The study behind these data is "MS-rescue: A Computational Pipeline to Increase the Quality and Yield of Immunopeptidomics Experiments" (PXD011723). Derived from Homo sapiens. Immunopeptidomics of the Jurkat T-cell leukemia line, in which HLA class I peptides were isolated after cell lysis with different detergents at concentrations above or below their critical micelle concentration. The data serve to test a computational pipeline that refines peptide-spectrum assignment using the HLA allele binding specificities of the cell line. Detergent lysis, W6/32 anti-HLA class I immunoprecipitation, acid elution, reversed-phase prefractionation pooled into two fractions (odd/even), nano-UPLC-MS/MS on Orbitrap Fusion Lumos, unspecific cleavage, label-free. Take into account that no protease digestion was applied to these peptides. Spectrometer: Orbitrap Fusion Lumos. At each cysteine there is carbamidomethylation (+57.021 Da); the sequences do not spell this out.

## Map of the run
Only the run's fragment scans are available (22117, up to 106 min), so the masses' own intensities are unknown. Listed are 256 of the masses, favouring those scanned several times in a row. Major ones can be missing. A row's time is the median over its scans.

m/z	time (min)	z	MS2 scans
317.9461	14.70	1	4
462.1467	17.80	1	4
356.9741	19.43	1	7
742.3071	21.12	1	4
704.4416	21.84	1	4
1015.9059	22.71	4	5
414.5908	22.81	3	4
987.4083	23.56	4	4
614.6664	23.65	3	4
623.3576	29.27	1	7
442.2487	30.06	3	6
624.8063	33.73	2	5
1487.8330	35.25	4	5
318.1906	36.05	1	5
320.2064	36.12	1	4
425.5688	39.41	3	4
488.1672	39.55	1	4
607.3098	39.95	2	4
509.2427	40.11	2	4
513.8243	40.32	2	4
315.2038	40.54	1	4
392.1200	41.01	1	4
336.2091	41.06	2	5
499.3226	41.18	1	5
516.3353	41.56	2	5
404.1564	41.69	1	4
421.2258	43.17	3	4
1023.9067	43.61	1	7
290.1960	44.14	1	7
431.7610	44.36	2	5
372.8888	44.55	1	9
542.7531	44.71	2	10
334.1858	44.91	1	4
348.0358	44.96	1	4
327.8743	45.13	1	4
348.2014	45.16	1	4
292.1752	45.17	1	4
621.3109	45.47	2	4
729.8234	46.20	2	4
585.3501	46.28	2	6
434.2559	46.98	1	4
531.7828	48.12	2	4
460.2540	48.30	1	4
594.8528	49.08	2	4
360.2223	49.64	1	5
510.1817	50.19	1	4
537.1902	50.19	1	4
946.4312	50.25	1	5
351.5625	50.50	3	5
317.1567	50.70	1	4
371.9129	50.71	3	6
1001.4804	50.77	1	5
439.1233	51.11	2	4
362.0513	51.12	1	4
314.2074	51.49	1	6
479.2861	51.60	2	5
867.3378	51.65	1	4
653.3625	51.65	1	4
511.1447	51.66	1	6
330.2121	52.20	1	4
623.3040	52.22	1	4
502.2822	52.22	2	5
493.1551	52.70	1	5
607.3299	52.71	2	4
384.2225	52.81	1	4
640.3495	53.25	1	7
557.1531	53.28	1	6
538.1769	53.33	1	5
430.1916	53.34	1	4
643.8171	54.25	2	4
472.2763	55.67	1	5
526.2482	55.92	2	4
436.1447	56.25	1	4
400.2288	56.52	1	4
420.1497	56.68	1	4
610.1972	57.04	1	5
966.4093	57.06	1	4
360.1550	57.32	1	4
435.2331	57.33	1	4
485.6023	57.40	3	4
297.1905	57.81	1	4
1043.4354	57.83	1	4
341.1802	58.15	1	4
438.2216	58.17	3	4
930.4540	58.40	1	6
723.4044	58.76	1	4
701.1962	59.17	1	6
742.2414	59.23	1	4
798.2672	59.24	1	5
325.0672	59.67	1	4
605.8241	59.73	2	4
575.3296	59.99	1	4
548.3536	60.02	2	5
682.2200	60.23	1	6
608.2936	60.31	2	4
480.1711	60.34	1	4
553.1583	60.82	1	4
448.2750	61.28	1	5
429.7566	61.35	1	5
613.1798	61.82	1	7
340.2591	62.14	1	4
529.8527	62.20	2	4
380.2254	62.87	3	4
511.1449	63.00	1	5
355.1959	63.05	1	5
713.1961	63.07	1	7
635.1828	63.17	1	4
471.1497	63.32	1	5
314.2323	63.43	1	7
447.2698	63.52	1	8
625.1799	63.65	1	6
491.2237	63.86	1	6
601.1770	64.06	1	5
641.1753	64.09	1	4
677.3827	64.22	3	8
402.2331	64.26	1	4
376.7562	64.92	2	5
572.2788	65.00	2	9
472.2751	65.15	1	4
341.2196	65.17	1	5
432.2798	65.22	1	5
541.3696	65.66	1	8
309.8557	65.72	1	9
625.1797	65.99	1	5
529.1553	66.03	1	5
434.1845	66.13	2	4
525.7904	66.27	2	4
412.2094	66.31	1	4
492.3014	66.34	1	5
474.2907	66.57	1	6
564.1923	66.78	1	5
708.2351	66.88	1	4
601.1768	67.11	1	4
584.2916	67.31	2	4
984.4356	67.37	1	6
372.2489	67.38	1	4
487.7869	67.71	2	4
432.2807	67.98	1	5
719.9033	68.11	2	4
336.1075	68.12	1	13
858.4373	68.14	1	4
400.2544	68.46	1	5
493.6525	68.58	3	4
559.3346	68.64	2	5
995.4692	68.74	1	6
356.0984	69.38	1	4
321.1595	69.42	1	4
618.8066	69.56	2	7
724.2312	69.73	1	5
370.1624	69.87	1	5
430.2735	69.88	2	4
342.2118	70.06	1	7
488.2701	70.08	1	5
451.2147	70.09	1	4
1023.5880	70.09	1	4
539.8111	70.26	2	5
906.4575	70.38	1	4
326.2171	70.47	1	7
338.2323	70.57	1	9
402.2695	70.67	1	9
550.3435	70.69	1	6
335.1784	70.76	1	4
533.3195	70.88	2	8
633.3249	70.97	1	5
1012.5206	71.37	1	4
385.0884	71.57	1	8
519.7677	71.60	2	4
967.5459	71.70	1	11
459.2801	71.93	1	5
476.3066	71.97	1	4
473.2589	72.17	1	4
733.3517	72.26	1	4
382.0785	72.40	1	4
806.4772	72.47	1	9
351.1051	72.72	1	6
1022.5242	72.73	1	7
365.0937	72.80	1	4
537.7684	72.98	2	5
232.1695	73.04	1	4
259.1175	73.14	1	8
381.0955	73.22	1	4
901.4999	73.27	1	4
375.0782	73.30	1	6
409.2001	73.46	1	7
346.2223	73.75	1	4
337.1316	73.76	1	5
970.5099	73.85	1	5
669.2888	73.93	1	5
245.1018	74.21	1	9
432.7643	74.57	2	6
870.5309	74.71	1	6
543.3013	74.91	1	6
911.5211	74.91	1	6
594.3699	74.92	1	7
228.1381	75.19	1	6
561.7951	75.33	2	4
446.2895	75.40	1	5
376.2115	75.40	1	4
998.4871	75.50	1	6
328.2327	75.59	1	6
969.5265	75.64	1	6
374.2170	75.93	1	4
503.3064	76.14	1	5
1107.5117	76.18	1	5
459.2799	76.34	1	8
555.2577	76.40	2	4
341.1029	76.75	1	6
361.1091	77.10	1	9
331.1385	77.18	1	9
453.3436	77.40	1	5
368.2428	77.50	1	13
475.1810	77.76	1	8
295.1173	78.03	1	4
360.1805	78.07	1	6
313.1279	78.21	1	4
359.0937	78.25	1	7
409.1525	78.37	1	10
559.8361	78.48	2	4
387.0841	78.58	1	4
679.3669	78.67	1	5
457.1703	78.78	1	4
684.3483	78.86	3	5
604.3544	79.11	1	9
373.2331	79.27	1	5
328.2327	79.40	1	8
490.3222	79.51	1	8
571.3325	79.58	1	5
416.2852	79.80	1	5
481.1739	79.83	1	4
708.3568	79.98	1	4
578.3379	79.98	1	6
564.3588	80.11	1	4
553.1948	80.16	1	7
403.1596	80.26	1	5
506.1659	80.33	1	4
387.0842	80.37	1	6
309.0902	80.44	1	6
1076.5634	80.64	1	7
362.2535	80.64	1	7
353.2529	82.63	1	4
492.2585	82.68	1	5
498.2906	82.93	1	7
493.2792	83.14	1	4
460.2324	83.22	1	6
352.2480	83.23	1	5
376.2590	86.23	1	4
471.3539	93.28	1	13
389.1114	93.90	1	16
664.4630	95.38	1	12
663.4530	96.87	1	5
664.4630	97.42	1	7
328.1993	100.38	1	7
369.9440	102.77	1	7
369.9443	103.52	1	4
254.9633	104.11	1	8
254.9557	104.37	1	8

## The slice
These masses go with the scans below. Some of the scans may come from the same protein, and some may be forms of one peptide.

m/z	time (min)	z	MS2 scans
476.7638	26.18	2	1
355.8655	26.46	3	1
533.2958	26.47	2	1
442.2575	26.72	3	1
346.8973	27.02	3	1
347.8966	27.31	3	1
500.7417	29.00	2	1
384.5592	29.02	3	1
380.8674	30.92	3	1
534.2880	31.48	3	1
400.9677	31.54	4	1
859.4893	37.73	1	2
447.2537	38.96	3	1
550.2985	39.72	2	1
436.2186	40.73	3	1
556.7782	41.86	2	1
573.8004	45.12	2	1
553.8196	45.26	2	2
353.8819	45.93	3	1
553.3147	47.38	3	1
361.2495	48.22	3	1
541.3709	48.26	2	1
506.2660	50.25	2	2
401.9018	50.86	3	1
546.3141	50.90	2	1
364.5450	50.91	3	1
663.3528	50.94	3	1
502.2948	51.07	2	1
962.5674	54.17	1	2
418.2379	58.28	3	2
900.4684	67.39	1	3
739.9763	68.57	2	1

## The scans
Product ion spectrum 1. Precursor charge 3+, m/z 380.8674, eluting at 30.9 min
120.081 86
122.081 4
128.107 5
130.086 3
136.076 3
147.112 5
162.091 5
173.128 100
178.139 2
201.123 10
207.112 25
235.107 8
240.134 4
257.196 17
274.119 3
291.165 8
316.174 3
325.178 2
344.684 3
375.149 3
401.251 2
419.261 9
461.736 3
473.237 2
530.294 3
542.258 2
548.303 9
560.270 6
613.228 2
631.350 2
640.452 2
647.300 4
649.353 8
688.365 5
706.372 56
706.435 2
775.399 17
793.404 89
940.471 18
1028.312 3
Top candidate: SIFSGTEKGSK (confidence 0.99)
Protein: Serine/threonine-protein kinase PAK 2 (PAK2, Q13177)
Fragment assignments: 147.112 = y(1)+ | 291.165 = y(3)+ | 419.261 = y(4)+ | 548.303 = y(5)+ | 649.353 = y(6)+ | 325.178 = y(6)++ | 706.372 = y(7)+ | 793.404 = y(8)+ | 940.471 = y(9)+ | 201.123 = b(2)+ | 130.086 = y(1)-NH3+ | 401.251 = y(4)-H2O+ | 530.294 = y(5)-H2O+ | 316.174 = y(6)-H2O++ | 688.365 = y(7)-H2O+ | 344.684 = y(7)-H2O++ | 775.399 = y(8)-H2O+ | 461.736 = y(9)-H2O++ | 173.128 = a(2)+ | 207.112 = int(FS-CO) | 235.107 = int(FS) | 375.149 = int(SGTE) | 120.081 = F immonium

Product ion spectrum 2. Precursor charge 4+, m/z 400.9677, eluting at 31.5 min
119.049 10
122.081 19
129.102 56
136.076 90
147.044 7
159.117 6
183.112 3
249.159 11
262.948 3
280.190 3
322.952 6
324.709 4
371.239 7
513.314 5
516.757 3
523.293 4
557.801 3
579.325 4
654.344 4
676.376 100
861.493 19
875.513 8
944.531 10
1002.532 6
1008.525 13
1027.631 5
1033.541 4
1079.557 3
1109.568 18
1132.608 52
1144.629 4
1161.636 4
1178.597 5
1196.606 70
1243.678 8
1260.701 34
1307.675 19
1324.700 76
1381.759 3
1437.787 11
Top candidate: YIKSTM[Oxidation]GKPQRLY (confidence 0.99)
Protein: Large ribosomal subunit protein uL1 (RPL10A, P62906)
Fragment assignments: 579.325 = y(4)+ | 676.376 = y(5)+ | 861.493 = y(7)+ | 1008.525 = y(8)+ | 1109.568 = y(9)+ | 1196.606 = y(10)+ | 1324.700 = y(11)+ | 1437.787 = y(12)+ | 944.531 = y(8)-CH4SO+ | 1132.608 = y(10)-CH4SO+ | 1178.597 = y(10)-H2O+ | 1260.701 = y(11)-CH4SO+ | 1307.675 = y(11)-NH3+ | 654.344 = y(11)-NH3++ | 249.159 = a(2)+ | 136.076 = Y immonium

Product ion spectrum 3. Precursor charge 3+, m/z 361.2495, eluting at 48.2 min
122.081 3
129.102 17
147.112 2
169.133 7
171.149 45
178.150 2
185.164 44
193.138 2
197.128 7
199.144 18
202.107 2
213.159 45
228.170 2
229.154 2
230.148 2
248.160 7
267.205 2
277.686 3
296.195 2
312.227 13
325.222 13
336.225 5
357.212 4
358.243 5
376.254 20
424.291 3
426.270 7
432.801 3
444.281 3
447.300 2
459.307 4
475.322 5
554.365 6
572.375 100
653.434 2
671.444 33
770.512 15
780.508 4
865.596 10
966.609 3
Top candidate: VVLVVPVKTK (confidence 0.99)
Protein: Xaa-Pro aminopeptidase 1 (XPNPEP1, Q9NQW7)
Fragment assignments: 147.112 = y(1)+ | 248.160 = y(2)+ | 376.254 = y(3)+ | 475.322 = y(4)+ | 572.375 = y(5)+ | 671.444 = y(6)+ | 336.225 = y(6)++ | 770.512 = y(7)+ | 199.144 = b(2)+ | 312.227 = b(3)+ | 129.102 = y(1)-H2O+ | 230.148 = y(2)-H2O+ | 358.243 = y(3)-H2O+ | 554.365 = y(5)-H2O+ | 277.686 = y(5)-H2O++ | 653.434 = y(6)-H2O+ | 459.307 = b(9)-H2O++ | 171.149 = a(2)+ | 169.133 = int(VP-CO) | 185.164 = int(VL-CO) | 197.128 = int(VP) | 213.159 = int(VL) | 228.170 = int(VK) | 296.195 = int(VVP) | 325.222 = int(PVK) | 424.291 = int(VPVK) | 426.270 = int(PVKT)

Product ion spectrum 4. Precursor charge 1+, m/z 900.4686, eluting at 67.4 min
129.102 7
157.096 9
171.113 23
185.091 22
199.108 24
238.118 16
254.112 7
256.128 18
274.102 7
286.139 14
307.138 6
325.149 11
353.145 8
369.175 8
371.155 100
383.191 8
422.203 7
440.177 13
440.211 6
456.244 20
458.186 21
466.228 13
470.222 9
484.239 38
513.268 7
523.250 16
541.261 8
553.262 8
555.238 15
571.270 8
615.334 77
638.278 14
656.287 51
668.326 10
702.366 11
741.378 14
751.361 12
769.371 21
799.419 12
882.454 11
Top candidate: TPSPSADLL (confidence 0.99)
Protein: AP-2 complex subunit alpha-1 (AP2A1, O95782) (or a close relative)
Fragment assignments: 615.334 = y(6)+ | 702.366 = y(7)+ | 799.419 = y(8)+ | 199.108 = b(2)+ | 286.139 = b(3)+ | 383.191 = b(4)+ | 470.222 = b(5)+ | 541.261 = b(6)+ | 656.287 = b(7)+ | 769.371 = b(8)+ | 523.250 = b(6)-H2O+ | 638.278 = b(7)-H2O+ | 751.361 = b(8)-H2O+ | 171.113 = a(2)+ | 513.268 = a(6)+ | 741.378 = a(8)+ | 882.454 = parent-H2O+ | 157.096 = int(PS-CO) | 185.091 = int(PS) | 238.118 = int(PSA-H2O) | 256.128 = int(PSA) | 274.102 = int(SAD) | 369.175 = int(PSPS) | 371.155 = int(PSAD) | 440.211 = int(PSPSA) | 484.239 = int(PSADL) | 555.238 = int(PSPSAD)

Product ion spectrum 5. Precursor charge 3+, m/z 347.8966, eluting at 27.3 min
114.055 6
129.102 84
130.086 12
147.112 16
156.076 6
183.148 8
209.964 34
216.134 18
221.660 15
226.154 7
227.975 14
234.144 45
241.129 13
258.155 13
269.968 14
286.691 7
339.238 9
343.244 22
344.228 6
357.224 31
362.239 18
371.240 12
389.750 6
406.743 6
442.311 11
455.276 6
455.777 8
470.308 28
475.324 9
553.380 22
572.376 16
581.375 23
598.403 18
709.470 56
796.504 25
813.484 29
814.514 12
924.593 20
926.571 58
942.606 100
Top candidate: VTRIPLKSK (confidence 0.99)
Protein: WD repeat-containing and planar cell polarity effector protein fritz homolog (WDPCP, O95876)
Fragment assignments: 147.112 = y(1)+ | 234.144 = y(2)+ | 362.239 = y(3)+ | 475.324 = y(4)+ | 572.376 = y(5)+ | 286.691 = y(5)++ | 942.606 = y(8)+ | 357.224 = b(3)+ | 470.308 = b(4)+ | 129.102 = y(1)-H2O+ | 130.086 = y(1)-NH3+ | 216.134 = y(2)-H2O+ | 344.228 = y(3)-H2O+ | 924.593 = y(8)-H2O+ | 442.311 = a(4)+ | 339.238 = int(PLK) | 371.240 = int(TRI)

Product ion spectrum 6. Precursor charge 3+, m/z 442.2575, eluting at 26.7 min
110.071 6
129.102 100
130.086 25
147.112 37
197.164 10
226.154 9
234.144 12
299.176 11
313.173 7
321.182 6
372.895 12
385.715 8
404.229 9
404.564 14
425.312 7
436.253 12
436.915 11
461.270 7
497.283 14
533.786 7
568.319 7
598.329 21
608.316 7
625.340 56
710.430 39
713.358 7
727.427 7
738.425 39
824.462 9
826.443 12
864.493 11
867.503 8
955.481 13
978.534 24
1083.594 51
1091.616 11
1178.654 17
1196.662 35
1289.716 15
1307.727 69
Top candidate: KIKELDHNISK (confidence 0.99)
Protein: Structural maintenance of chromosomes protein 2 (SMC2, O95347)
Fragment assignments: 147.112 = y(1)+ | 234.144 = y(2)+ | 461.270 = y(4)+ | 598.329 = y(5)+ | 713.358 = y(6)+ | 826.443 = y(7)+ | 955.481 = y(8)+ | 1196.662 = y(10)+ | 727.427 = b(6)+ | 864.493 = b(7)+ | 978.534 = b(8)+ | 1091.616 = b(9)+ | 1178.654 = b(10)+ | 129.102 = y(1)-H2O+ | 130.086 = y(1)-NH3+ | 436.253 = parent-H2O+++ | 110.071 = H immonium

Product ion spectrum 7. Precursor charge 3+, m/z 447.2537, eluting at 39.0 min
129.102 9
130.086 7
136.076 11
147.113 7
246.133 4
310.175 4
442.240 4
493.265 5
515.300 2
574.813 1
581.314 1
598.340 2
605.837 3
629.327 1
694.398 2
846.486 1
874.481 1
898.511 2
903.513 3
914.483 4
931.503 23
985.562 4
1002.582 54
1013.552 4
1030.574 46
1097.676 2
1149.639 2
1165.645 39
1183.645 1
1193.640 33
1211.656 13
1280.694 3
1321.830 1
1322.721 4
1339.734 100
Top candidate: RVADRLYGVYK (confidence 0.99)
Protein: Sorting nexin-4 (SNX4, O95219)
Fragment assignments: 147.113 = y(1)+ | 310.175 = y(2)+ | 629.327 = y(5)+ | 898.511 = y(7)+ | 1183.645 = y(10)+ | 442.240 = b(4)+ | 598.340 = b(5)+ | 874.481 = b(7)+ | 931.503 = b(8)+ | 1030.574 = b(9)+ | 1193.640 = b(10)+ | 129.102 = y(1)-H2O+ | 130.086 = y(1)-NH3+ | 581.314 = b(5)-NH3+ | 694.398 = b(6)-NH3+ | 914.483 = b(8)-NH3+ | 903.513 = a(8)+ | 1002.582 = a(9)+ | 1165.645 = a(10)+ | 136.076 = Y immonium

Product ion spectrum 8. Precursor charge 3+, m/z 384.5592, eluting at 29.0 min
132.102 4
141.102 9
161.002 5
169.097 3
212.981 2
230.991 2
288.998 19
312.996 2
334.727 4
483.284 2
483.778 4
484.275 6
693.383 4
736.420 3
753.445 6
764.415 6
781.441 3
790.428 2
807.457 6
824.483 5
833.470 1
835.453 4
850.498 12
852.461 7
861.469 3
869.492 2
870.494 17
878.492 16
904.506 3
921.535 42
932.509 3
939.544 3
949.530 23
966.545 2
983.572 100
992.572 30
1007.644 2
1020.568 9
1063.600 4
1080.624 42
Top candidate: APPTRRAQAAL (confidence 0.99)
Protein: Putative uncharacterized protein LINC02693 (LINC02693, A8MQB3)
Fragment assignments: 132.102 = y(1)+ | 983.572 = y(9)+ | 1080.624 = y(10)+ | 169.097 = b(2)+ | 878.492 = b(8)+ | 949.530 = b(9)+ | 1020.568 = b(10)+ | 869.492 = y(8)-NH3+ | 966.545 = y(9)-NH3+ | 483.284 = y(9)-H2O++ | 483.778 = y(9)-NH3++ | 1063.600 = y(10)-NH3+ | 861.469 = b(8)-NH3+ | 932.509 = b(9)-NH3+ | 141.102 = a(2)+ | 850.498 = a(8)+ | 921.535 = a(9)+ | 992.572 = a(10)+

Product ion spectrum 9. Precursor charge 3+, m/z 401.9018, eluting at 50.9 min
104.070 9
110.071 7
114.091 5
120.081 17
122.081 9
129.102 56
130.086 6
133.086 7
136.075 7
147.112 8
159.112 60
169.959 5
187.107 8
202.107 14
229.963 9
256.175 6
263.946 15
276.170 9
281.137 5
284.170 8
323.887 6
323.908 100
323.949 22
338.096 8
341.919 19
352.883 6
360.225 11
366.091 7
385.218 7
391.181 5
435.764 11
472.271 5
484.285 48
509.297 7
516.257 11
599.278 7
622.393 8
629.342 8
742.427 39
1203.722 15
Top candidate: SVFKLLMTHK (confidence 0.99)
Protein: Uncharacterized aarF domain-containing protein kinase 2 (ADCK2, Q7Z695)
Fragment assignments: 147.112 = y(1)+ | 284.170 = y(2)+ | 385.218 = y(3)+ | 516.257 = y(4)+ | 629.342 = y(5)+ | 742.427 = y(6)+ | 435.764 = y(7)++ | 509.297 = y(8)++ | 187.107 = b(2)+ | 129.102 = y(1)-H2O+ | 130.086 = y(1)-NH3+ | 159.112 = a(2)+ | 110.071 = H immonium | 120.081 = F immonium

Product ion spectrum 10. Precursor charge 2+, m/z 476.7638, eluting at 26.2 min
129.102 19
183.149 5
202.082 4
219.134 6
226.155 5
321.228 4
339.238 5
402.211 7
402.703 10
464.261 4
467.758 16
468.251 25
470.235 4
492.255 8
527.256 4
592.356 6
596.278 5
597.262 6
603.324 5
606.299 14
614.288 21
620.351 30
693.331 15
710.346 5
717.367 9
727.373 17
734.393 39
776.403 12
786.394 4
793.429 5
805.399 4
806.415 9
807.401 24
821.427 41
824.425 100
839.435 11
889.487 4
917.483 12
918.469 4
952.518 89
Top candidate: KPISGHNSL (confidence 0.99)
Protein: T cell receptor beta variable 12-3 (TRBV12-3, P01733)
Fragment assignments: 219.134 = y(2)+ | 470.235 = y(4)+ | 527.256 = y(5)+ | 614.288 = y(6)+ | 727.373 = y(7)+ | 824.425 = y(8)+ | 226.155 = b(2)+ | 339.238 = b(3)+ | 620.351 = b(6)+ | 734.393 = b(7)+ | 821.427 = b(8)+ | 596.278 = y(6)-H2O+ | 597.262 = y(6)-NH3+ | 710.346 = y(7)-NH3+ | 806.415 = y(8)-H2O+ | 807.401 = y(8)-NH3+ | 321.228 = b(3)-H2O+ | 603.324 = b(6)-NH3+ | 717.367 = b(7)-NH3+ | 402.211 = b(8)-H2O++ | 402.703 = b(8)-NH3++ | 592.356 = a(6)+ | 793.429 = a(8)+ | 467.758 = parent-H2O++ | 468.251 = parent-NH3++ | 952.518 = parent+ | 202.082 = int(NS) | 492.255 = int(PISGH) | 606.299 = int(PISGHN)

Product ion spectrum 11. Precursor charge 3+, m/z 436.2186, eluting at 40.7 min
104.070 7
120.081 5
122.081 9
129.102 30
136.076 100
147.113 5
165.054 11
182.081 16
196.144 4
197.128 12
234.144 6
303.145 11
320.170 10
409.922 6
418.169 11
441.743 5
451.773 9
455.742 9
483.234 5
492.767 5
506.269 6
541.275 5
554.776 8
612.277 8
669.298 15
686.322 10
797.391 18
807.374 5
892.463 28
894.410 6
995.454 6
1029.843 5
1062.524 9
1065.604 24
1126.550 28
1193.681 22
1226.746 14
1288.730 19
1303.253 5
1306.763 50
Top candidate: YRYEGKITNY (confidence 0.99)
Protein: V(D)J recombination-activating protein 1 (RAG1, P15918)
Fragment assignments: 182.081 = y(1)+ | 320.170 = b(2)+ | 483.234 = b(3)+ | 612.277 = b(4)+ | 669.298 = b(5)+ | 797.391 = b(6)+ | 455.742 = b(7)++ | 506.269 = b(8)++ | 1126.550 = y(9)-NH3+ | 303.145 = b(2)-NH3+ | 892.463 = b(7)-H2O+ | 554.776 = b(9)-NH3++ | 136.076 = Y immonium

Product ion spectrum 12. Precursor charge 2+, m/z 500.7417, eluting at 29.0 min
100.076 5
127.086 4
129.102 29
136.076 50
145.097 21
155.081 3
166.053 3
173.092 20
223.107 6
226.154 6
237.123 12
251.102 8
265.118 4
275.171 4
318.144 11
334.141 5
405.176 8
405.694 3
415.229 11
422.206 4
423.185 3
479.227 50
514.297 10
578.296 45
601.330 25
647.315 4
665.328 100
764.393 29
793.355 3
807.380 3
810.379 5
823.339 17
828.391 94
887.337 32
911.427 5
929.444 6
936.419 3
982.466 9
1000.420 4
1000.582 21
Top candidate: ATYSVGM[Oxidation]QK (confidence 0.99)
Protein: Putative rhophilin-2-like protein RHPN2P1 (RHPN2P1, A8MT19) (or a close relative)
Fragment assignments: 275.171 = y(2)+ | 422.206 = y(3)+ | 479.227 = y(4)+ | 578.296 = y(5)+ | 665.328 = y(6)+ | 828.391 = y(7)+ | 929.444 = y(8)+ | 173.092 = b(2)+ | 423.185 = b(4)+ | 129.102 = y(1)-H2O+ | 415.229 = y(4)-CH4SO+ | 514.297 = y(5)-CH4SO+ | 601.330 = y(6)-CH4SO+ | 647.315 = y(6)-H2O+ | 764.393 = y(7)-CH4SO+ | 810.379 = y(7)-H2O+ | 405.694 = y(7)-H2O++ | 911.427 = y(8)-H2O+ | 155.081 = b(2)-H2O+ | 318.144 = b(3)-H2O+ | 405.176 = b(4)-H2O+ | 145.097 = a(2)+ | 223.107 = int(YS-CO) | 237.123 = int(TY-CO) | 251.102 = int(YS) | 265.118 = int(TY) | 136.076 = Y immonium

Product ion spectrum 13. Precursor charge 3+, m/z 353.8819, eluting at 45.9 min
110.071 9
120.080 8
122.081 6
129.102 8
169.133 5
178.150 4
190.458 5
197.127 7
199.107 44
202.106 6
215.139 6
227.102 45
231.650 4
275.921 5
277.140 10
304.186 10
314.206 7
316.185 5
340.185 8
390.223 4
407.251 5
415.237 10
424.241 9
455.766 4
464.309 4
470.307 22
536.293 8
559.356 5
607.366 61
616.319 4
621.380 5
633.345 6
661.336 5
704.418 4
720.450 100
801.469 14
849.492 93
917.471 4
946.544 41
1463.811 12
Top candidate: IPELHRPVV (confidence 0.99)
Protein: ATP-dependent DNA helicase DDX31 (DDX31, Q9H8H2)
Fragment assignments: 314.206 = y(3)+ | 470.307 = y(4)+ | 607.366 = y(5)+ | 304.186 = y(5)++ | 720.450 = y(6)+ | 849.492 = y(7)+ | 946.544 = y(8)+ | 316.185 = y(8)+++ | 340.185 = b(3)+ | 169.133 = int(PV-CO) | 197.127 = int(PV) | 199.107 = int(PE-CO) | 227.102 = int(PE) | 407.251 = int(LHR) | 536.293 = int(ELHR) | 633.345 = int(PELHR) | 110.071 = H immonium

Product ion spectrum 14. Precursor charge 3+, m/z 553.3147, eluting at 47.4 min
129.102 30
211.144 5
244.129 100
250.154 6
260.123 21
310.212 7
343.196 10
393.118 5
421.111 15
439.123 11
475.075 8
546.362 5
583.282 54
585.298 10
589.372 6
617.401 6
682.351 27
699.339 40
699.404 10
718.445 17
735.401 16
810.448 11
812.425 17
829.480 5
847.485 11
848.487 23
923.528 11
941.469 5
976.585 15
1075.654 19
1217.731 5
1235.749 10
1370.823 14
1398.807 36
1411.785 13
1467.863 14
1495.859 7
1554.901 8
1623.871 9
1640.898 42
Top candidate: RPVDDVKIIKAYPSG (confidence 0.99)
Protein: Peptidyl-prolyl cis-trans isomerase-like 1 (PPIL1, Q9Y3C6)
Fragment assignments: 260.123 = y(3)+ | 735.401 = y(7)+ | 848.487 = y(8)+ | 976.585 = y(9)+ | 1075.654 = y(10)+ | 583.282 = b(5)+ | 682.351 = b(6)+ | 810.448 = b(7)+ | 923.528 = b(8)+ | 1235.749 = b(11)+ | 1398.807 = b(12)+ | 1495.859 = b(13)+ | 1217.731 = b(11)-H2O+ | 1467.863 = a(13)+ | 343.196 = int(DVK)

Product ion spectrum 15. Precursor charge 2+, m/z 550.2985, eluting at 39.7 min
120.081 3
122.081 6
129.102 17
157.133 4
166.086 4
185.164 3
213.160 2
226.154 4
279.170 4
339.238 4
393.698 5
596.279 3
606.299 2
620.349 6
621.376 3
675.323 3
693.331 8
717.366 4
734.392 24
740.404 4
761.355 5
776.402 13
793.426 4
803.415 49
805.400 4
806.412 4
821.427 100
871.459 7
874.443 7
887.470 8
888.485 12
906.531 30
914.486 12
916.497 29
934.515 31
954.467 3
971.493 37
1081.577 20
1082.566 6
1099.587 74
Compared with scan 10, this peptide measures about 147.07 Da heavier. Shared peaks include that scan's b(2)+, b(3)+, b(6)+, b(7)+ and b(8)+. Shifted by that mass: that scan's y(6)+ to 761.355 (y(7)+ here), y(7)+ to 874.443 (y(8)+ here), y(8)+ to 971.493 (y(9)+ here).
Top candidate: KPISGHNSLF (confidence 0.99)
Protein: T cell receptor beta variable 12-3 (TRBV12-3, P01733)
Fragment assignments: 166.086 = y(1)+ | 279.170 = y(2)+ | 761.355 = y(7)+ | 874.443 = y(8)+ | 971.493 = y(9)+ | 226.154 = b(2)+ | 339.238 = b(3)+ | 620.349 = b(6)+ | 734.392 = b(7)+ | 821.427 = b(8)+ | 934.515 = b(9)+ | 954.467 = y(9)-NH3+ | 717.366 = b(7)-NH3+ | 803.415 = b(8)-H2O+ | 916.497 = b(9)-H2O+ | 793.426 = a(8)+ | 1099.587 = parent+ | 606.299 = int(PISGHN) | 120.081 = F immonium

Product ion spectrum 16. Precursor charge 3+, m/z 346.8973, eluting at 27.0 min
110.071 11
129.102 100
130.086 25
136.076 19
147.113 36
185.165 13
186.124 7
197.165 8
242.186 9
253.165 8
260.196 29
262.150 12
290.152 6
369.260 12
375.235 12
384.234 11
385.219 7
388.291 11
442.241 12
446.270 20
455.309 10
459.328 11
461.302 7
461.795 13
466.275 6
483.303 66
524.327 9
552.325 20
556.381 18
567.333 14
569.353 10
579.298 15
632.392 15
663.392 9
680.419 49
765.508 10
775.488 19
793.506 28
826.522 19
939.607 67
Top candidate: VIRNPAKLK (confidence 0.99)
Protein: Coiled-coil domain-containing protein 86 (CCDC86, Q9H6F5)
Fragment assignments: 147.113 = y(1)+ | 260.196 = y(2)+ | 388.291 = y(3)+ | 459.328 = y(4)+ | 556.381 = y(5)+ | 826.522 = y(7)+ | 939.607 = y(8)+ | 369.260 = b(3)+ | 483.303 = b(4)+ | 129.102 = y(1)-H2O+ | 130.086 = y(1)-NH3+ | 242.186 = y(2)-H2O+ | 461.795 = y(8)-NH3++ | 466.275 = b(4)-NH3+ | 185.165 = a(2)+ | 455.309 = a(4)+ | 384.234 = int(IRN)

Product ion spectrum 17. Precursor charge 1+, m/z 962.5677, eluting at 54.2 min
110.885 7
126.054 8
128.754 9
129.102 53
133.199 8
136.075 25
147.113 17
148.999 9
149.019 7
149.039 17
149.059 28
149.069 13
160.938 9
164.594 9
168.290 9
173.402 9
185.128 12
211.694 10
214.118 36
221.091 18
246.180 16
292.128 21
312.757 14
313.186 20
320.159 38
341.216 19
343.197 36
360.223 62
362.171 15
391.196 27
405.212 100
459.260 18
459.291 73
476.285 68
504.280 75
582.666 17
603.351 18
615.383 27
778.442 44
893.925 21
Top candidate: ALYGVVNVK (confidence 0.99)
Protein: F-box only protein 21 (FBXO21, O94952)
Fragment assignments: 147.113 = y(1)+ | 246.180 = y(2)+ | 360.223 = y(3)+ | 459.291 = y(4)+ | 615.383 = y(6)+ | 778.442 = y(7)+ | 185.128 = b(2)+ | 405.212 = b(4)+ | 504.280 = b(5)+ | 603.351 = b(6)+ | 129.102 = y(1)-H2O+ | 476.285 = a(5)+ | 214.118 = int(VN) | 221.091 = int(YG) | 313.186 = int(VVN) | 320.159 = int(YGV) | 136.075 = Y immonium

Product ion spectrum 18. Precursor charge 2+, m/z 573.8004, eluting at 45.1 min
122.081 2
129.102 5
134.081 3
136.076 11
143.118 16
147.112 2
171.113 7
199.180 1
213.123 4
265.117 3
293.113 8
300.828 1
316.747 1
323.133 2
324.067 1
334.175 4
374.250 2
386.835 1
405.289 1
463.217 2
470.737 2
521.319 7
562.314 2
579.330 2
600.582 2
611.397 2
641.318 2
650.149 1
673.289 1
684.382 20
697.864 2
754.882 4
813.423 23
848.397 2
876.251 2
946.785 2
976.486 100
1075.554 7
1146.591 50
Top candidate: AVYEYFRAK (confidence 0.99)
Protein: Glutamate receptor ionotropic, delta-1 (GRID1, Q9ULK0)
Fragment assignments: 147.112 = y(1)+ | 374.250 = y(3)+ | 521.319 = y(4)+ | 684.382 = y(5)+ | 813.423 = y(6)+ | 976.486 = y(7)+ | 1075.554 = y(8)+ | 171.113 = b(2)+ | 334.175 = b(3)+ | 463.217 = b(4)+ | 129.102 = y(1)-H2O+ | 143.118 = a(2)+ | 1146.591 = parent+ | 265.117 = int(YE-CO) | 293.113 = int(YE) | 136.076 = Y immonium

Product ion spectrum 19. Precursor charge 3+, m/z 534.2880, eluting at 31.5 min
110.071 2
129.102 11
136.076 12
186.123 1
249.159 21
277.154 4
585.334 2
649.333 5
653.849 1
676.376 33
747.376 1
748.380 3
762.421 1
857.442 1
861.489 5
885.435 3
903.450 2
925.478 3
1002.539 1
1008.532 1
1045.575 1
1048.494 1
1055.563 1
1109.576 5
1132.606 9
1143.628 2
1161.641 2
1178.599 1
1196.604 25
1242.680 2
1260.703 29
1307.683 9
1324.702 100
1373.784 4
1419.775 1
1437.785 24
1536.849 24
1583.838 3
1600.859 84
The same neutral mass as scan 2, at another charge and at about the same time. Recurring here: scan 2's y(5)+, y(7)+, y(8)+, y(9)+, y(10)+, y(11)+ and y(12)+.
Top candidate: YIKSTM[Oxidation]GKPQRLY (confidence 0.99)
Protein: Large ribosomal subunit protein uL1 (RPL10A, P62906)
Fragment assignments: 676.376 = y(5)+ | 861.489 = y(7)+ | 1008.532 = y(8)+ | 1109.576 = y(9)+ | 1196.604 = y(10)+ | 1324.702 = y(11)+ | 1437.785 = y(12)+ | 277.154 = b(2)+ | 925.478 = b(8)+ | 653.849 = b(11)++ | 1419.775 = b(12)+ | 1045.575 = y(9)-CH4SO+ | 1132.606 = y(10)-CH4SO+ | 1178.599 = y(10)-H2O+ | 1260.703 = y(11)-CH4SO+ | 1307.683 = y(11)-NH3+ | 1373.784 = y(12)-CH4SO+ | 249.159 = a(2)+ | 186.123 = int(GK) | 136.076 = Y immonium

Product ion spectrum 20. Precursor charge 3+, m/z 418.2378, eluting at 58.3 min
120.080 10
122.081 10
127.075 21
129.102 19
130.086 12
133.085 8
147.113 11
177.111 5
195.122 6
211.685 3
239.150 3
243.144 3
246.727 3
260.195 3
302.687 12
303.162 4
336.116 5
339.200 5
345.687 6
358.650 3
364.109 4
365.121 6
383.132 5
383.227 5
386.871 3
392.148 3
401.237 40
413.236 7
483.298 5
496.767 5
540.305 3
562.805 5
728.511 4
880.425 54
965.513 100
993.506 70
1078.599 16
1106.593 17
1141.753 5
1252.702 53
Top candidate: no peptide assigned

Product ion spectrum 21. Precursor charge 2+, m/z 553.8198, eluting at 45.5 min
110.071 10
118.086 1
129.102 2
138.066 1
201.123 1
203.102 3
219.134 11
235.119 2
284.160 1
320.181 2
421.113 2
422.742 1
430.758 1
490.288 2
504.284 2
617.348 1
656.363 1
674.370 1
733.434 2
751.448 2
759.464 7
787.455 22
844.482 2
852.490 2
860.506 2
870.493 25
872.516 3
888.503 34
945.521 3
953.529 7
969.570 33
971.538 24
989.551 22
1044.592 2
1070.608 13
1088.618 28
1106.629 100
Top candidate: HPRVPSLTTV (confidence 0.99)
Protein: Kinesin-like protein KIFC1 (KIFC1, Q9BW19)
Fragment assignments: 118.086 = y(1)+ | 219.134 = y(2)+ | 320.181 = y(3)+ | 617.348 = y(6)+ | 872.516 = y(8)+ | 969.570 = y(9)+ | 235.119 = b(2)+ | 490.288 = b(4)+ | 674.370 = b(6)+ | 787.455 = b(7)+ | 888.503 = b(8)+ | 989.551 = b(9)+ | 201.123 = y(2)-H2O+ | 656.363 = b(6)-H2O+ | 870.493 = b(8)-H2O+ | 971.538 = b(9)-H2O+ | 759.464 = a(7)+ | 860.506 = a(8)+ | 1106.629 = parent+ | 203.102 = int(TT) | 284.160 = int(VPS) | 110.071 = H immonium

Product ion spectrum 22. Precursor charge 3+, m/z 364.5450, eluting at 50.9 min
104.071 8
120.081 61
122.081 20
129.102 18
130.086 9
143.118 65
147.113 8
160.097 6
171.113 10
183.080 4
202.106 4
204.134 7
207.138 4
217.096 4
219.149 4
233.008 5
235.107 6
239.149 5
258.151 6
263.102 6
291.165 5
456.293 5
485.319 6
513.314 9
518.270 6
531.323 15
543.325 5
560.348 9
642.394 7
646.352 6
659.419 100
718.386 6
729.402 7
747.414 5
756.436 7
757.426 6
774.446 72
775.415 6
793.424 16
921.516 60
Top candidate: AVFDVRLSGK (confidence 0.99)
Protein: Multivesicular body subunit 12A (MVB12A, Q96EY5)
Fragment assignments: 147.113 = y(1)+ | 204.134 = y(2)+ | 291.165 = y(3)+ | 560.348 = y(5)+ | 659.419 = y(6)+ | 774.446 = y(7)+ | 921.516 = y(8)+ | 171.113 = b(2)+ | 129.102 = y(1)-H2O+ | 130.086 = y(1)-NH3+ | 543.325 = y(5)-NH3+ | 642.394 = y(6)-NH3+ | 756.436 = y(7)-H2O+ | 757.426 = y(7)-NH3+ | 143.118 = a(2)+ | 235.107 = int(FD-CO) | 263.102 = int(FD) | 456.293 = int(VRLS) | 518.270 = int(FDVR) | 120.081 = F immonium

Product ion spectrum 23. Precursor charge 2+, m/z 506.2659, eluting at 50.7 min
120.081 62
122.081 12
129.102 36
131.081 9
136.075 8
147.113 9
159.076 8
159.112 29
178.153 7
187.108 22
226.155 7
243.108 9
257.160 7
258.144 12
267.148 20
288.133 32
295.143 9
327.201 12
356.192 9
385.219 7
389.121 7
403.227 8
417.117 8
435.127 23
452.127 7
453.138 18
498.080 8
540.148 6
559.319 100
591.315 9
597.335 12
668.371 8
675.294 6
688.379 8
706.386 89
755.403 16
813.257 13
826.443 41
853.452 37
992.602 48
Top candidate: GTFFGVQQK (confidence 0.99)
Protein: Helicase POLQ-like (HELQ, Q8TDG4)
Fragment assignments: 147.113 = y(1)+ | 403.227 = y(3)+ | 559.319 = y(5)+ | 706.386 = y(6)+ | 853.452 = y(7)+ | 159.076 = b(2)+ | 129.102 = y(1)-H2O+ | 257.160 = y(2)-H2O+ | 258.144 = y(2)-NH3+ | 385.219 = y(3)-H2O+ | 288.133 = b(3)-H2O+ | 131.081 = a(2)+ | 267.148 = int(FF-CO) | 295.143 = int(FF) | 356.192 = int(VQQ) | 120.081 = F immonium

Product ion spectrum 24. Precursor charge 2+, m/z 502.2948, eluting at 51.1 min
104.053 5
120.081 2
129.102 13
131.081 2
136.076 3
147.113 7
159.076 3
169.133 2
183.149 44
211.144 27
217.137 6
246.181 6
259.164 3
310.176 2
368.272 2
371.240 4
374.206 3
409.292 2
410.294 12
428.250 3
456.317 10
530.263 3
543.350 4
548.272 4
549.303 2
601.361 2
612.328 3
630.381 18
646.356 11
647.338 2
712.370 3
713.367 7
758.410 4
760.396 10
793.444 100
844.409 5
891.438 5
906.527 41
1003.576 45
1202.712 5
Top candidate: PLYSSPIVK (confidence 0.99)
Protein: Hormone-sensitive lipase (LIPE, Q05469)
Fragment assignments: 147.113 = y(1)+ | 246.181 = y(2)+ | 456.317 = y(4)+ | 543.350 = y(5)+ | 630.381 = y(6)+ | 793.444 = y(7)+ | 906.527 = y(8)+ | 211.144 = b(2)+ | 374.206 = b(3)+ | 548.272 = b(5)+ | 758.410 = b(7)+ | 129.102 = y(1)-H2O+ | 530.263 = b(5)-H2O+ | 183.149 = a(2)+ | 1003.576 = parent+ | 136.076 = Y immonium

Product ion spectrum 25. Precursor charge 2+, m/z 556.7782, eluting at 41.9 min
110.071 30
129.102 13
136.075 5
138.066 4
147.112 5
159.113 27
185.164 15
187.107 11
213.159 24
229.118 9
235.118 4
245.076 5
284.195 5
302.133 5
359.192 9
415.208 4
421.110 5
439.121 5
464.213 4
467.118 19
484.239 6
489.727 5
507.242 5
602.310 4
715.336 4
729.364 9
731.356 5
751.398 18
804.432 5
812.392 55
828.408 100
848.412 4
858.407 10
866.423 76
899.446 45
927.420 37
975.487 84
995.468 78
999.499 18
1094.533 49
Top candidate: HPRFNVDEV (confidence 0.99)
Protein: DNA replication factor Cdt1 (CDT1, Q9H211)
Fragment assignments: 975.487 = y(8)+ | 235.118 = b(2)+ | 751.398 = b(6)+ | 866.423 = b(7)+ | 995.468 = b(8)+ | 229.118 = y(2)-H2O+ | 848.412 = b(7)-H2O+ | 489.727 = b(8)-NH3++ | 729.364 = int(PRFNVD) | 110.071 = H immonium
Probable co-eluting peptide: SVDPNQYYK (2+), giving 147.112 = y(1)+ | 187.107 = b(2)+ | 302.133 = b(3)+ | 715.336 = y(5)+ | 812.392 = y(6)+ | 927.420 = y(7)+

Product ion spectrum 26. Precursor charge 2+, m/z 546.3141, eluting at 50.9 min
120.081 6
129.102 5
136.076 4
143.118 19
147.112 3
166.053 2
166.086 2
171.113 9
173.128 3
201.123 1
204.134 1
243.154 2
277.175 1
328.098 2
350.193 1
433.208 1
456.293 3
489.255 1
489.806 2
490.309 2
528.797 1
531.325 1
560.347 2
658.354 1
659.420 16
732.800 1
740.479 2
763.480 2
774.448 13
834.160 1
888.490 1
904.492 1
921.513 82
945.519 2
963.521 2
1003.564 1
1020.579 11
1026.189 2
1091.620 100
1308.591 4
Same neutral mass as scan 22, in a different charge state and at about the same time. The peaks in common include scan 22's b(2)+, y(1)+, y(2)+, y(5)+, y(6)+, y(7)+ and y(8)+.
Top candidate: AVFDVRLSGK (confidence 0.99)
Protein: Multivesicular body subunit 12A (MVB12A, Q96EY5)
Fragment assignments: 147.112 = y(1)+ | 204.134 = y(2)+ | 560.347 = y(5)+ | 659.420 = y(6)+ | 774.448 = y(7)+ | 921.513 = y(8)+ | 1020.579 = y(9)+ | 171.113 = b(2)+ | 433.208 = b(4)+ | 888.490 = b(8)+ | 945.519 = b(9)+ | 129.102 = y(1)-H2O+ | 904.492 = y(8)-NH3+ | 1003.564 = y(9)-NH3+ | 143.118 = a(2)+ | 1091.620 = parent+ | 173.128 = int(LS-CO) | 201.123 = int(LS) | 456.293 = int(VRLS) | 120.081 = F immonium

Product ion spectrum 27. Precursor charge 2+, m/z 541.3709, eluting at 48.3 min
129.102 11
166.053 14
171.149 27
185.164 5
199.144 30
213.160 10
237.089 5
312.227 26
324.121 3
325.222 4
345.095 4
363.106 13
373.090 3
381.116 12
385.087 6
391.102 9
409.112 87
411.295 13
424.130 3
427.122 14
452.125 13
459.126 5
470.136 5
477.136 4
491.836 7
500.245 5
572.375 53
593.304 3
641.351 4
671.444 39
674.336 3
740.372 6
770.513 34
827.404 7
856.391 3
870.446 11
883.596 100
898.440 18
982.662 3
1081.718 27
The same neutral mass as scan 3, at another charge and at about the same time. Shared peaks include scan 3's b(2)+, b(3)+, y(5)+, y(6)+ and y(7)+.
Top candidate: VVLVVPVKTK (confidence 0.99)
Protein: Xaa-Pro aminopeptidase 1 (XPNPEP1, Q9NQW7)
Fragment assignments: 572.375 = y(5)+ | 671.444 = y(6)+ | 770.513 = y(7)+ | 883.596 = y(8)+ | 982.662 = y(9)+ | 491.836 = y(9)++ | 199.144 = b(2)+ | 312.227 = b(3)+ | 411.295 = b(4)+ | 129.102 = y(1)-H2O+ | 171.149 = a(2)+ | 185.164 = int(VL-CO) | 213.160 = int(VL) | 325.222 = int(PVK)

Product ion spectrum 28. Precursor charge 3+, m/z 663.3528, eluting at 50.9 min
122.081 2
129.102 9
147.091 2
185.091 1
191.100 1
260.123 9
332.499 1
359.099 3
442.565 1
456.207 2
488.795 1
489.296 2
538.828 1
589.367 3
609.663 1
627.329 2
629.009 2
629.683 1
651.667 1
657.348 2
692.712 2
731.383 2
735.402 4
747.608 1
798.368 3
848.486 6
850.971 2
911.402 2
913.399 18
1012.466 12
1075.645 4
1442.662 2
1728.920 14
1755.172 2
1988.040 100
Against scan 14, the neutral mass is about 330.11 Da heavier. The peaks in common include scan 14's y(3)+, y(7)+, y(8)+ and y(10)+. Shifted by that mass: scan 14's b(5)+ to 913.399 (b(8)+ here), b(6)+ to 1012.466 (b(9)+ here), b(12)+ to 1728.920 (b(15)+ here).
Top candidate: SQDRPVDDVKIIKAYPSG (confidence 0.90)
Protein: Peptidyl-prolyl cis-trans isomerase-like 1 (PPIL1, Q9Y3C6)
Fragment assignments: 260.123 = y(3)+ | 735.402 = y(7)+ | 848.486 = y(8)+ | 488.795 = y(9)++ | 1075.645 = y(10)+ | 798.368 = b(7)+ | 913.399 = b(8)+ | 1012.466 = b(9)+ | 627.329 = b(11)++ | 1728.920 = b(15)+ | 657.348 = parent-H2O+++ | 1988.040 = parent+

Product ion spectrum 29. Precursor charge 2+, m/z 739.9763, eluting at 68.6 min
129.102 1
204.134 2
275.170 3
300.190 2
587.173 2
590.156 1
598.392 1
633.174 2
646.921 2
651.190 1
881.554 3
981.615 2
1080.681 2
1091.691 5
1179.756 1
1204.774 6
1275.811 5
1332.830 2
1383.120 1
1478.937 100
Top candidate: SVIVVLRNPLIAGK (confidence 0.99)
Protein: Small nuclear ribonucleoprotein Sm D2 (SNRPD2, P62316)
Fragment assignments: 204.134 = y(2)+ | 275.170 = y(3)+ | 598.392 = y(6)+ | 981.615 = y(9)+ | 1080.681 = y(10)+ | 1179.756 = y(11)+ | 646.921 = y(12)++ | 300.190 = b(3)+ | 881.554 = b(8)+ | 1091.691 = b(10)+ | 1204.774 = b(11)+ | 1275.811 = b(12)+ | 1332.830 = b(13)+ | 129.102 = y(1)-H2O+ | 1478.937 = parent+

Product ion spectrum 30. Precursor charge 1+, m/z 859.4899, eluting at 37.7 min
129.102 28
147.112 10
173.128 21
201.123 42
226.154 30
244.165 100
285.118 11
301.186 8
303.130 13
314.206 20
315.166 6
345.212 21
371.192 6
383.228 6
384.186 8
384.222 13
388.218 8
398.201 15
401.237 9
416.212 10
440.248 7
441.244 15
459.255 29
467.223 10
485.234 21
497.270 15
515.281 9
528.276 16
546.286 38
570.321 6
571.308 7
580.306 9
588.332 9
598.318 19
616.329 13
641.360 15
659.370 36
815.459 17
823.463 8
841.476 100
Top candidate: SILSGGTPK (confidence 0.99)
Protein: M-phase inducer phosphatase 3 (CDC25C, P30307)
Fragment assignments: 147.112 = y(1)+ | 244.165 = y(2)+ | 345.212 = y(3)+ | 459.255 = y(5)+ | 546.286 = y(6)+ | 659.370 = y(7)+ | 201.123 = b(2)+ | 314.206 = b(3)+ | 401.237 = b(4)+ | 515.281 = b(6)+ | 616.329 = b(7)+ | 129.102 = y(1)-H2O+ | 226.154 = y(2)-H2O+ | 384.222 = y(4)-H2O+ | 441.244 = y(5)-H2O+ | 528.276 = y(6)-H2O+ | 641.360 = y(7)-H2O+ | 383.228 = b(4)-H2O+ | 440.248 = b(5)-H2O+ | 497.270 = b(6)-H2O+ | 598.318 = b(7)-H2O+ | 173.128 = a(2)+ | 588.332 = a(7)+ | 841.476 = parent-H2O+ | 303.130 = int(SGGT) | 315.166 = int(LSGG)

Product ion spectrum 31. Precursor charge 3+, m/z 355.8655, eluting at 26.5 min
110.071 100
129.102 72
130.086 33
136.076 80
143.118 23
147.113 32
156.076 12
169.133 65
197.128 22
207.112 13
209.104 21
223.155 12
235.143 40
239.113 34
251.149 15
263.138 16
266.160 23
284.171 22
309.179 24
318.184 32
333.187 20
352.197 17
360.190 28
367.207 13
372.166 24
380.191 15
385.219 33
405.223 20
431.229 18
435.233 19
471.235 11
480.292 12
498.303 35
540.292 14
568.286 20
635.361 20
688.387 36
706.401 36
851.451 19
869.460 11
Top candidate: PVYAHITHK (confidence 0.99)
Protein: DDB1- and CUL4-associated factor 12 (DCAF12, Q5T6F0)
Fragment assignments: 147.113 = y(1)+ | 284.171 = y(2)+ | 385.219 = y(3)+ | 498.303 = y(4)+ | 635.361 = y(5)+ | 318.184 = y(5)++ | 706.401 = y(6)+ | 869.460 = y(7)+ | 435.233 = y(7)++ | 197.128 = b(2)+ | 360.190 = b(3)+ | 431.229 = b(4)+ | 568.286 = b(5)+ | 129.102 = y(1)-H2O+ | 130.086 = y(1)-NH3+ | 266.160 = y(2)-H2O+ | 367.207 = y(3)-H2O+ | 480.292 = y(4)-H2O+ | 309.179 = y(5)-H2O++ | 688.387 = y(6)-H2O+ | 851.451 = y(7)-H2O+ | 169.133 = a(2)+ | 540.292 = a(5)+ | 209.104 = int(AH) | 223.155 = int(HI-CO) | 235.143 = int(VY-CO) | 239.113 = int(TH) | 251.149 = int(HI) | 263.138 = int(VY) | 352.197 = int(HIT) | 372.166 = int(YAH) | 471.235 = int(VYAH) | 110.071 = H immonium | 136.076 = Y immonium

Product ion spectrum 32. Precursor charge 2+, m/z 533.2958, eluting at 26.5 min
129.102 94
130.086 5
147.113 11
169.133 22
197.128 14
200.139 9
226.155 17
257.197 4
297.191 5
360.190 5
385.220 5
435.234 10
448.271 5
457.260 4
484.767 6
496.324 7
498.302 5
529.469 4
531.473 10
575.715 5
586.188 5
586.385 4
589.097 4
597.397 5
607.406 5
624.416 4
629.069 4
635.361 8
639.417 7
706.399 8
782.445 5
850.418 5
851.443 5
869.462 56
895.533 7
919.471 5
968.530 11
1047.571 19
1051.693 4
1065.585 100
Same neutral mass as scan 31, at another charge and at about the same time. Recurring here: scan 31's b(3)+, y(1)+, y(3)+, y(4)+, y(5)+, y(6)+, y(7)+ and y(7)++.
Top candidate: PVYAHITHK (confidence 0.99)
Protein: DDB1- and CUL4-associated factor 12 (DCAF12, Q5T6F0)
Fragment assignments: 147.113 = y(1)+ | 385.220 = y(3)+ | 498.302 = y(4)+ | 635.361 = y(5)+ | 706.399 = y(6)+ | 869.462 = y(7)+ | 435.234 = y(7)++ | 968.530 = y(8)+ | 484.767 = y(8)++ | 197.128 = b(2)+ | 360.190 = b(3)+ | 919.471 = b(8)+ | 129.102 = y(1)-H2O+ | 130.086 = y(1)-NH3+ | 851.443 = y(7)-H2O+ | 169.133 = a(2)+ | 1065.585 = parent+

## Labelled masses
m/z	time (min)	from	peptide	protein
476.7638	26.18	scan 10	KPISGHNSL	TRBV12-3
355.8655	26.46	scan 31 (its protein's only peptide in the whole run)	PVYAHITHK	DCAF12 (rests on one peptide)
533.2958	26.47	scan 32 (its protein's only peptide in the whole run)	PVYAHITHK	DCAF12 (rests on one peptide)
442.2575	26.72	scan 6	KIKELDHNISK	SMC2
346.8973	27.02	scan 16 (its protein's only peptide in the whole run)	VIRNPAKLK	CCDC86 (rests on one peptide)
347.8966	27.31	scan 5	VTRIPLKSK	WDPCP
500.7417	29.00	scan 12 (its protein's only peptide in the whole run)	ATYSVGM[Oxidation]QK	RHPN2P1 (or a close relative) (rests on one peptide)
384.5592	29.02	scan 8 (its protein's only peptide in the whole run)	APPTRRAQAAL	LINC02693 (rests on one peptide)
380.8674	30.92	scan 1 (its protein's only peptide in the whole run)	SIFSGTEKGSK	PAK2 (rests on one peptide)
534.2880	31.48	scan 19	YIKSTM[Oxidation]GKPQRLY	RPL10A
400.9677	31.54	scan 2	YIKSTM[Oxidation]GKPQRLY	RPL10A
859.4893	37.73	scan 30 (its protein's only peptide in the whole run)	SILSGGTPK	CDC25C (rests on one peptide)
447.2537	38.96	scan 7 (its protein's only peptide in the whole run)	RVADRLYGVYK	SNX4 (rests on one peptide)
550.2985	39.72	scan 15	KPISGHNSLF	TRBV12-3
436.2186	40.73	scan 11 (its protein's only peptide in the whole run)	YRYEGKITNY	RAG1 (rests on one peptide)
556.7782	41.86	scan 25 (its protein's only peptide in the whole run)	HPRFNVDEV	CDT1 (rests on one peptide)
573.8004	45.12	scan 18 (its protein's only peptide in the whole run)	AVYEYFRAK	GRID1 (rests on one peptide)
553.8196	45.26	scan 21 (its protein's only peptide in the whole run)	HPRVPSLTTV	KIFC1 (rests on one peptide)
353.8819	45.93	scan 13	IPELHRPVV	DDX31
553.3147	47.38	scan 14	RPVDDVKIIKAYPSG	PPIL1
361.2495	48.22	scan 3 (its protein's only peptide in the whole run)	VVLVVPVKTK	XPNPEP1 (rests on one peptide)
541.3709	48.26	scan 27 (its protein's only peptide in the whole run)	VVLVVPVKTK	XPNPEP1 (rests on one peptide)
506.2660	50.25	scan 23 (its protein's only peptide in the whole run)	GTFFGVQQK	HELQ (rests on one peptide)
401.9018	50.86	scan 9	SVFKLLMTHK	ADCK2
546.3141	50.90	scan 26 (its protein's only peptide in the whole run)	AVFDVRLSGK	MVB12A (rests on one peptide)
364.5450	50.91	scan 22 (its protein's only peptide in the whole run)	AVFDVRLSGK	MVB12A (rests on one peptide)
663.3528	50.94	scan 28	SQDRPVDDVKIIKAYPSG	PPIL1
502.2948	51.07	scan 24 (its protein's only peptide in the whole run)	PLYSSPIVK	LIPE (rests on one peptide)
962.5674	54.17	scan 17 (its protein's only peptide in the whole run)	ALYGVVNVK	FBXO21 (rests on one peptide)
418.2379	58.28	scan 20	unlabelled	-
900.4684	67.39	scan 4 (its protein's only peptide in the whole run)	TPSPSADLL	AP2A1 (or a close relative) (rests on one peptide)
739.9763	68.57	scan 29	SVIVVLRNPLIAGK	SNRPD2

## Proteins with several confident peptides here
- Scans 10 and 15: 2 peptides of T cell receptor beta variable 12-3 (TRBV12-3, P01733). These scans cover residues 43-52 of its 115 residues.
- Scans 14 and 28: 2 peptides of Peptidyl-prolyl cis-trans isomerase-like 1 (PPIL1, Q9Y3C6). These scans cover residues 149-166 of its 166 residues.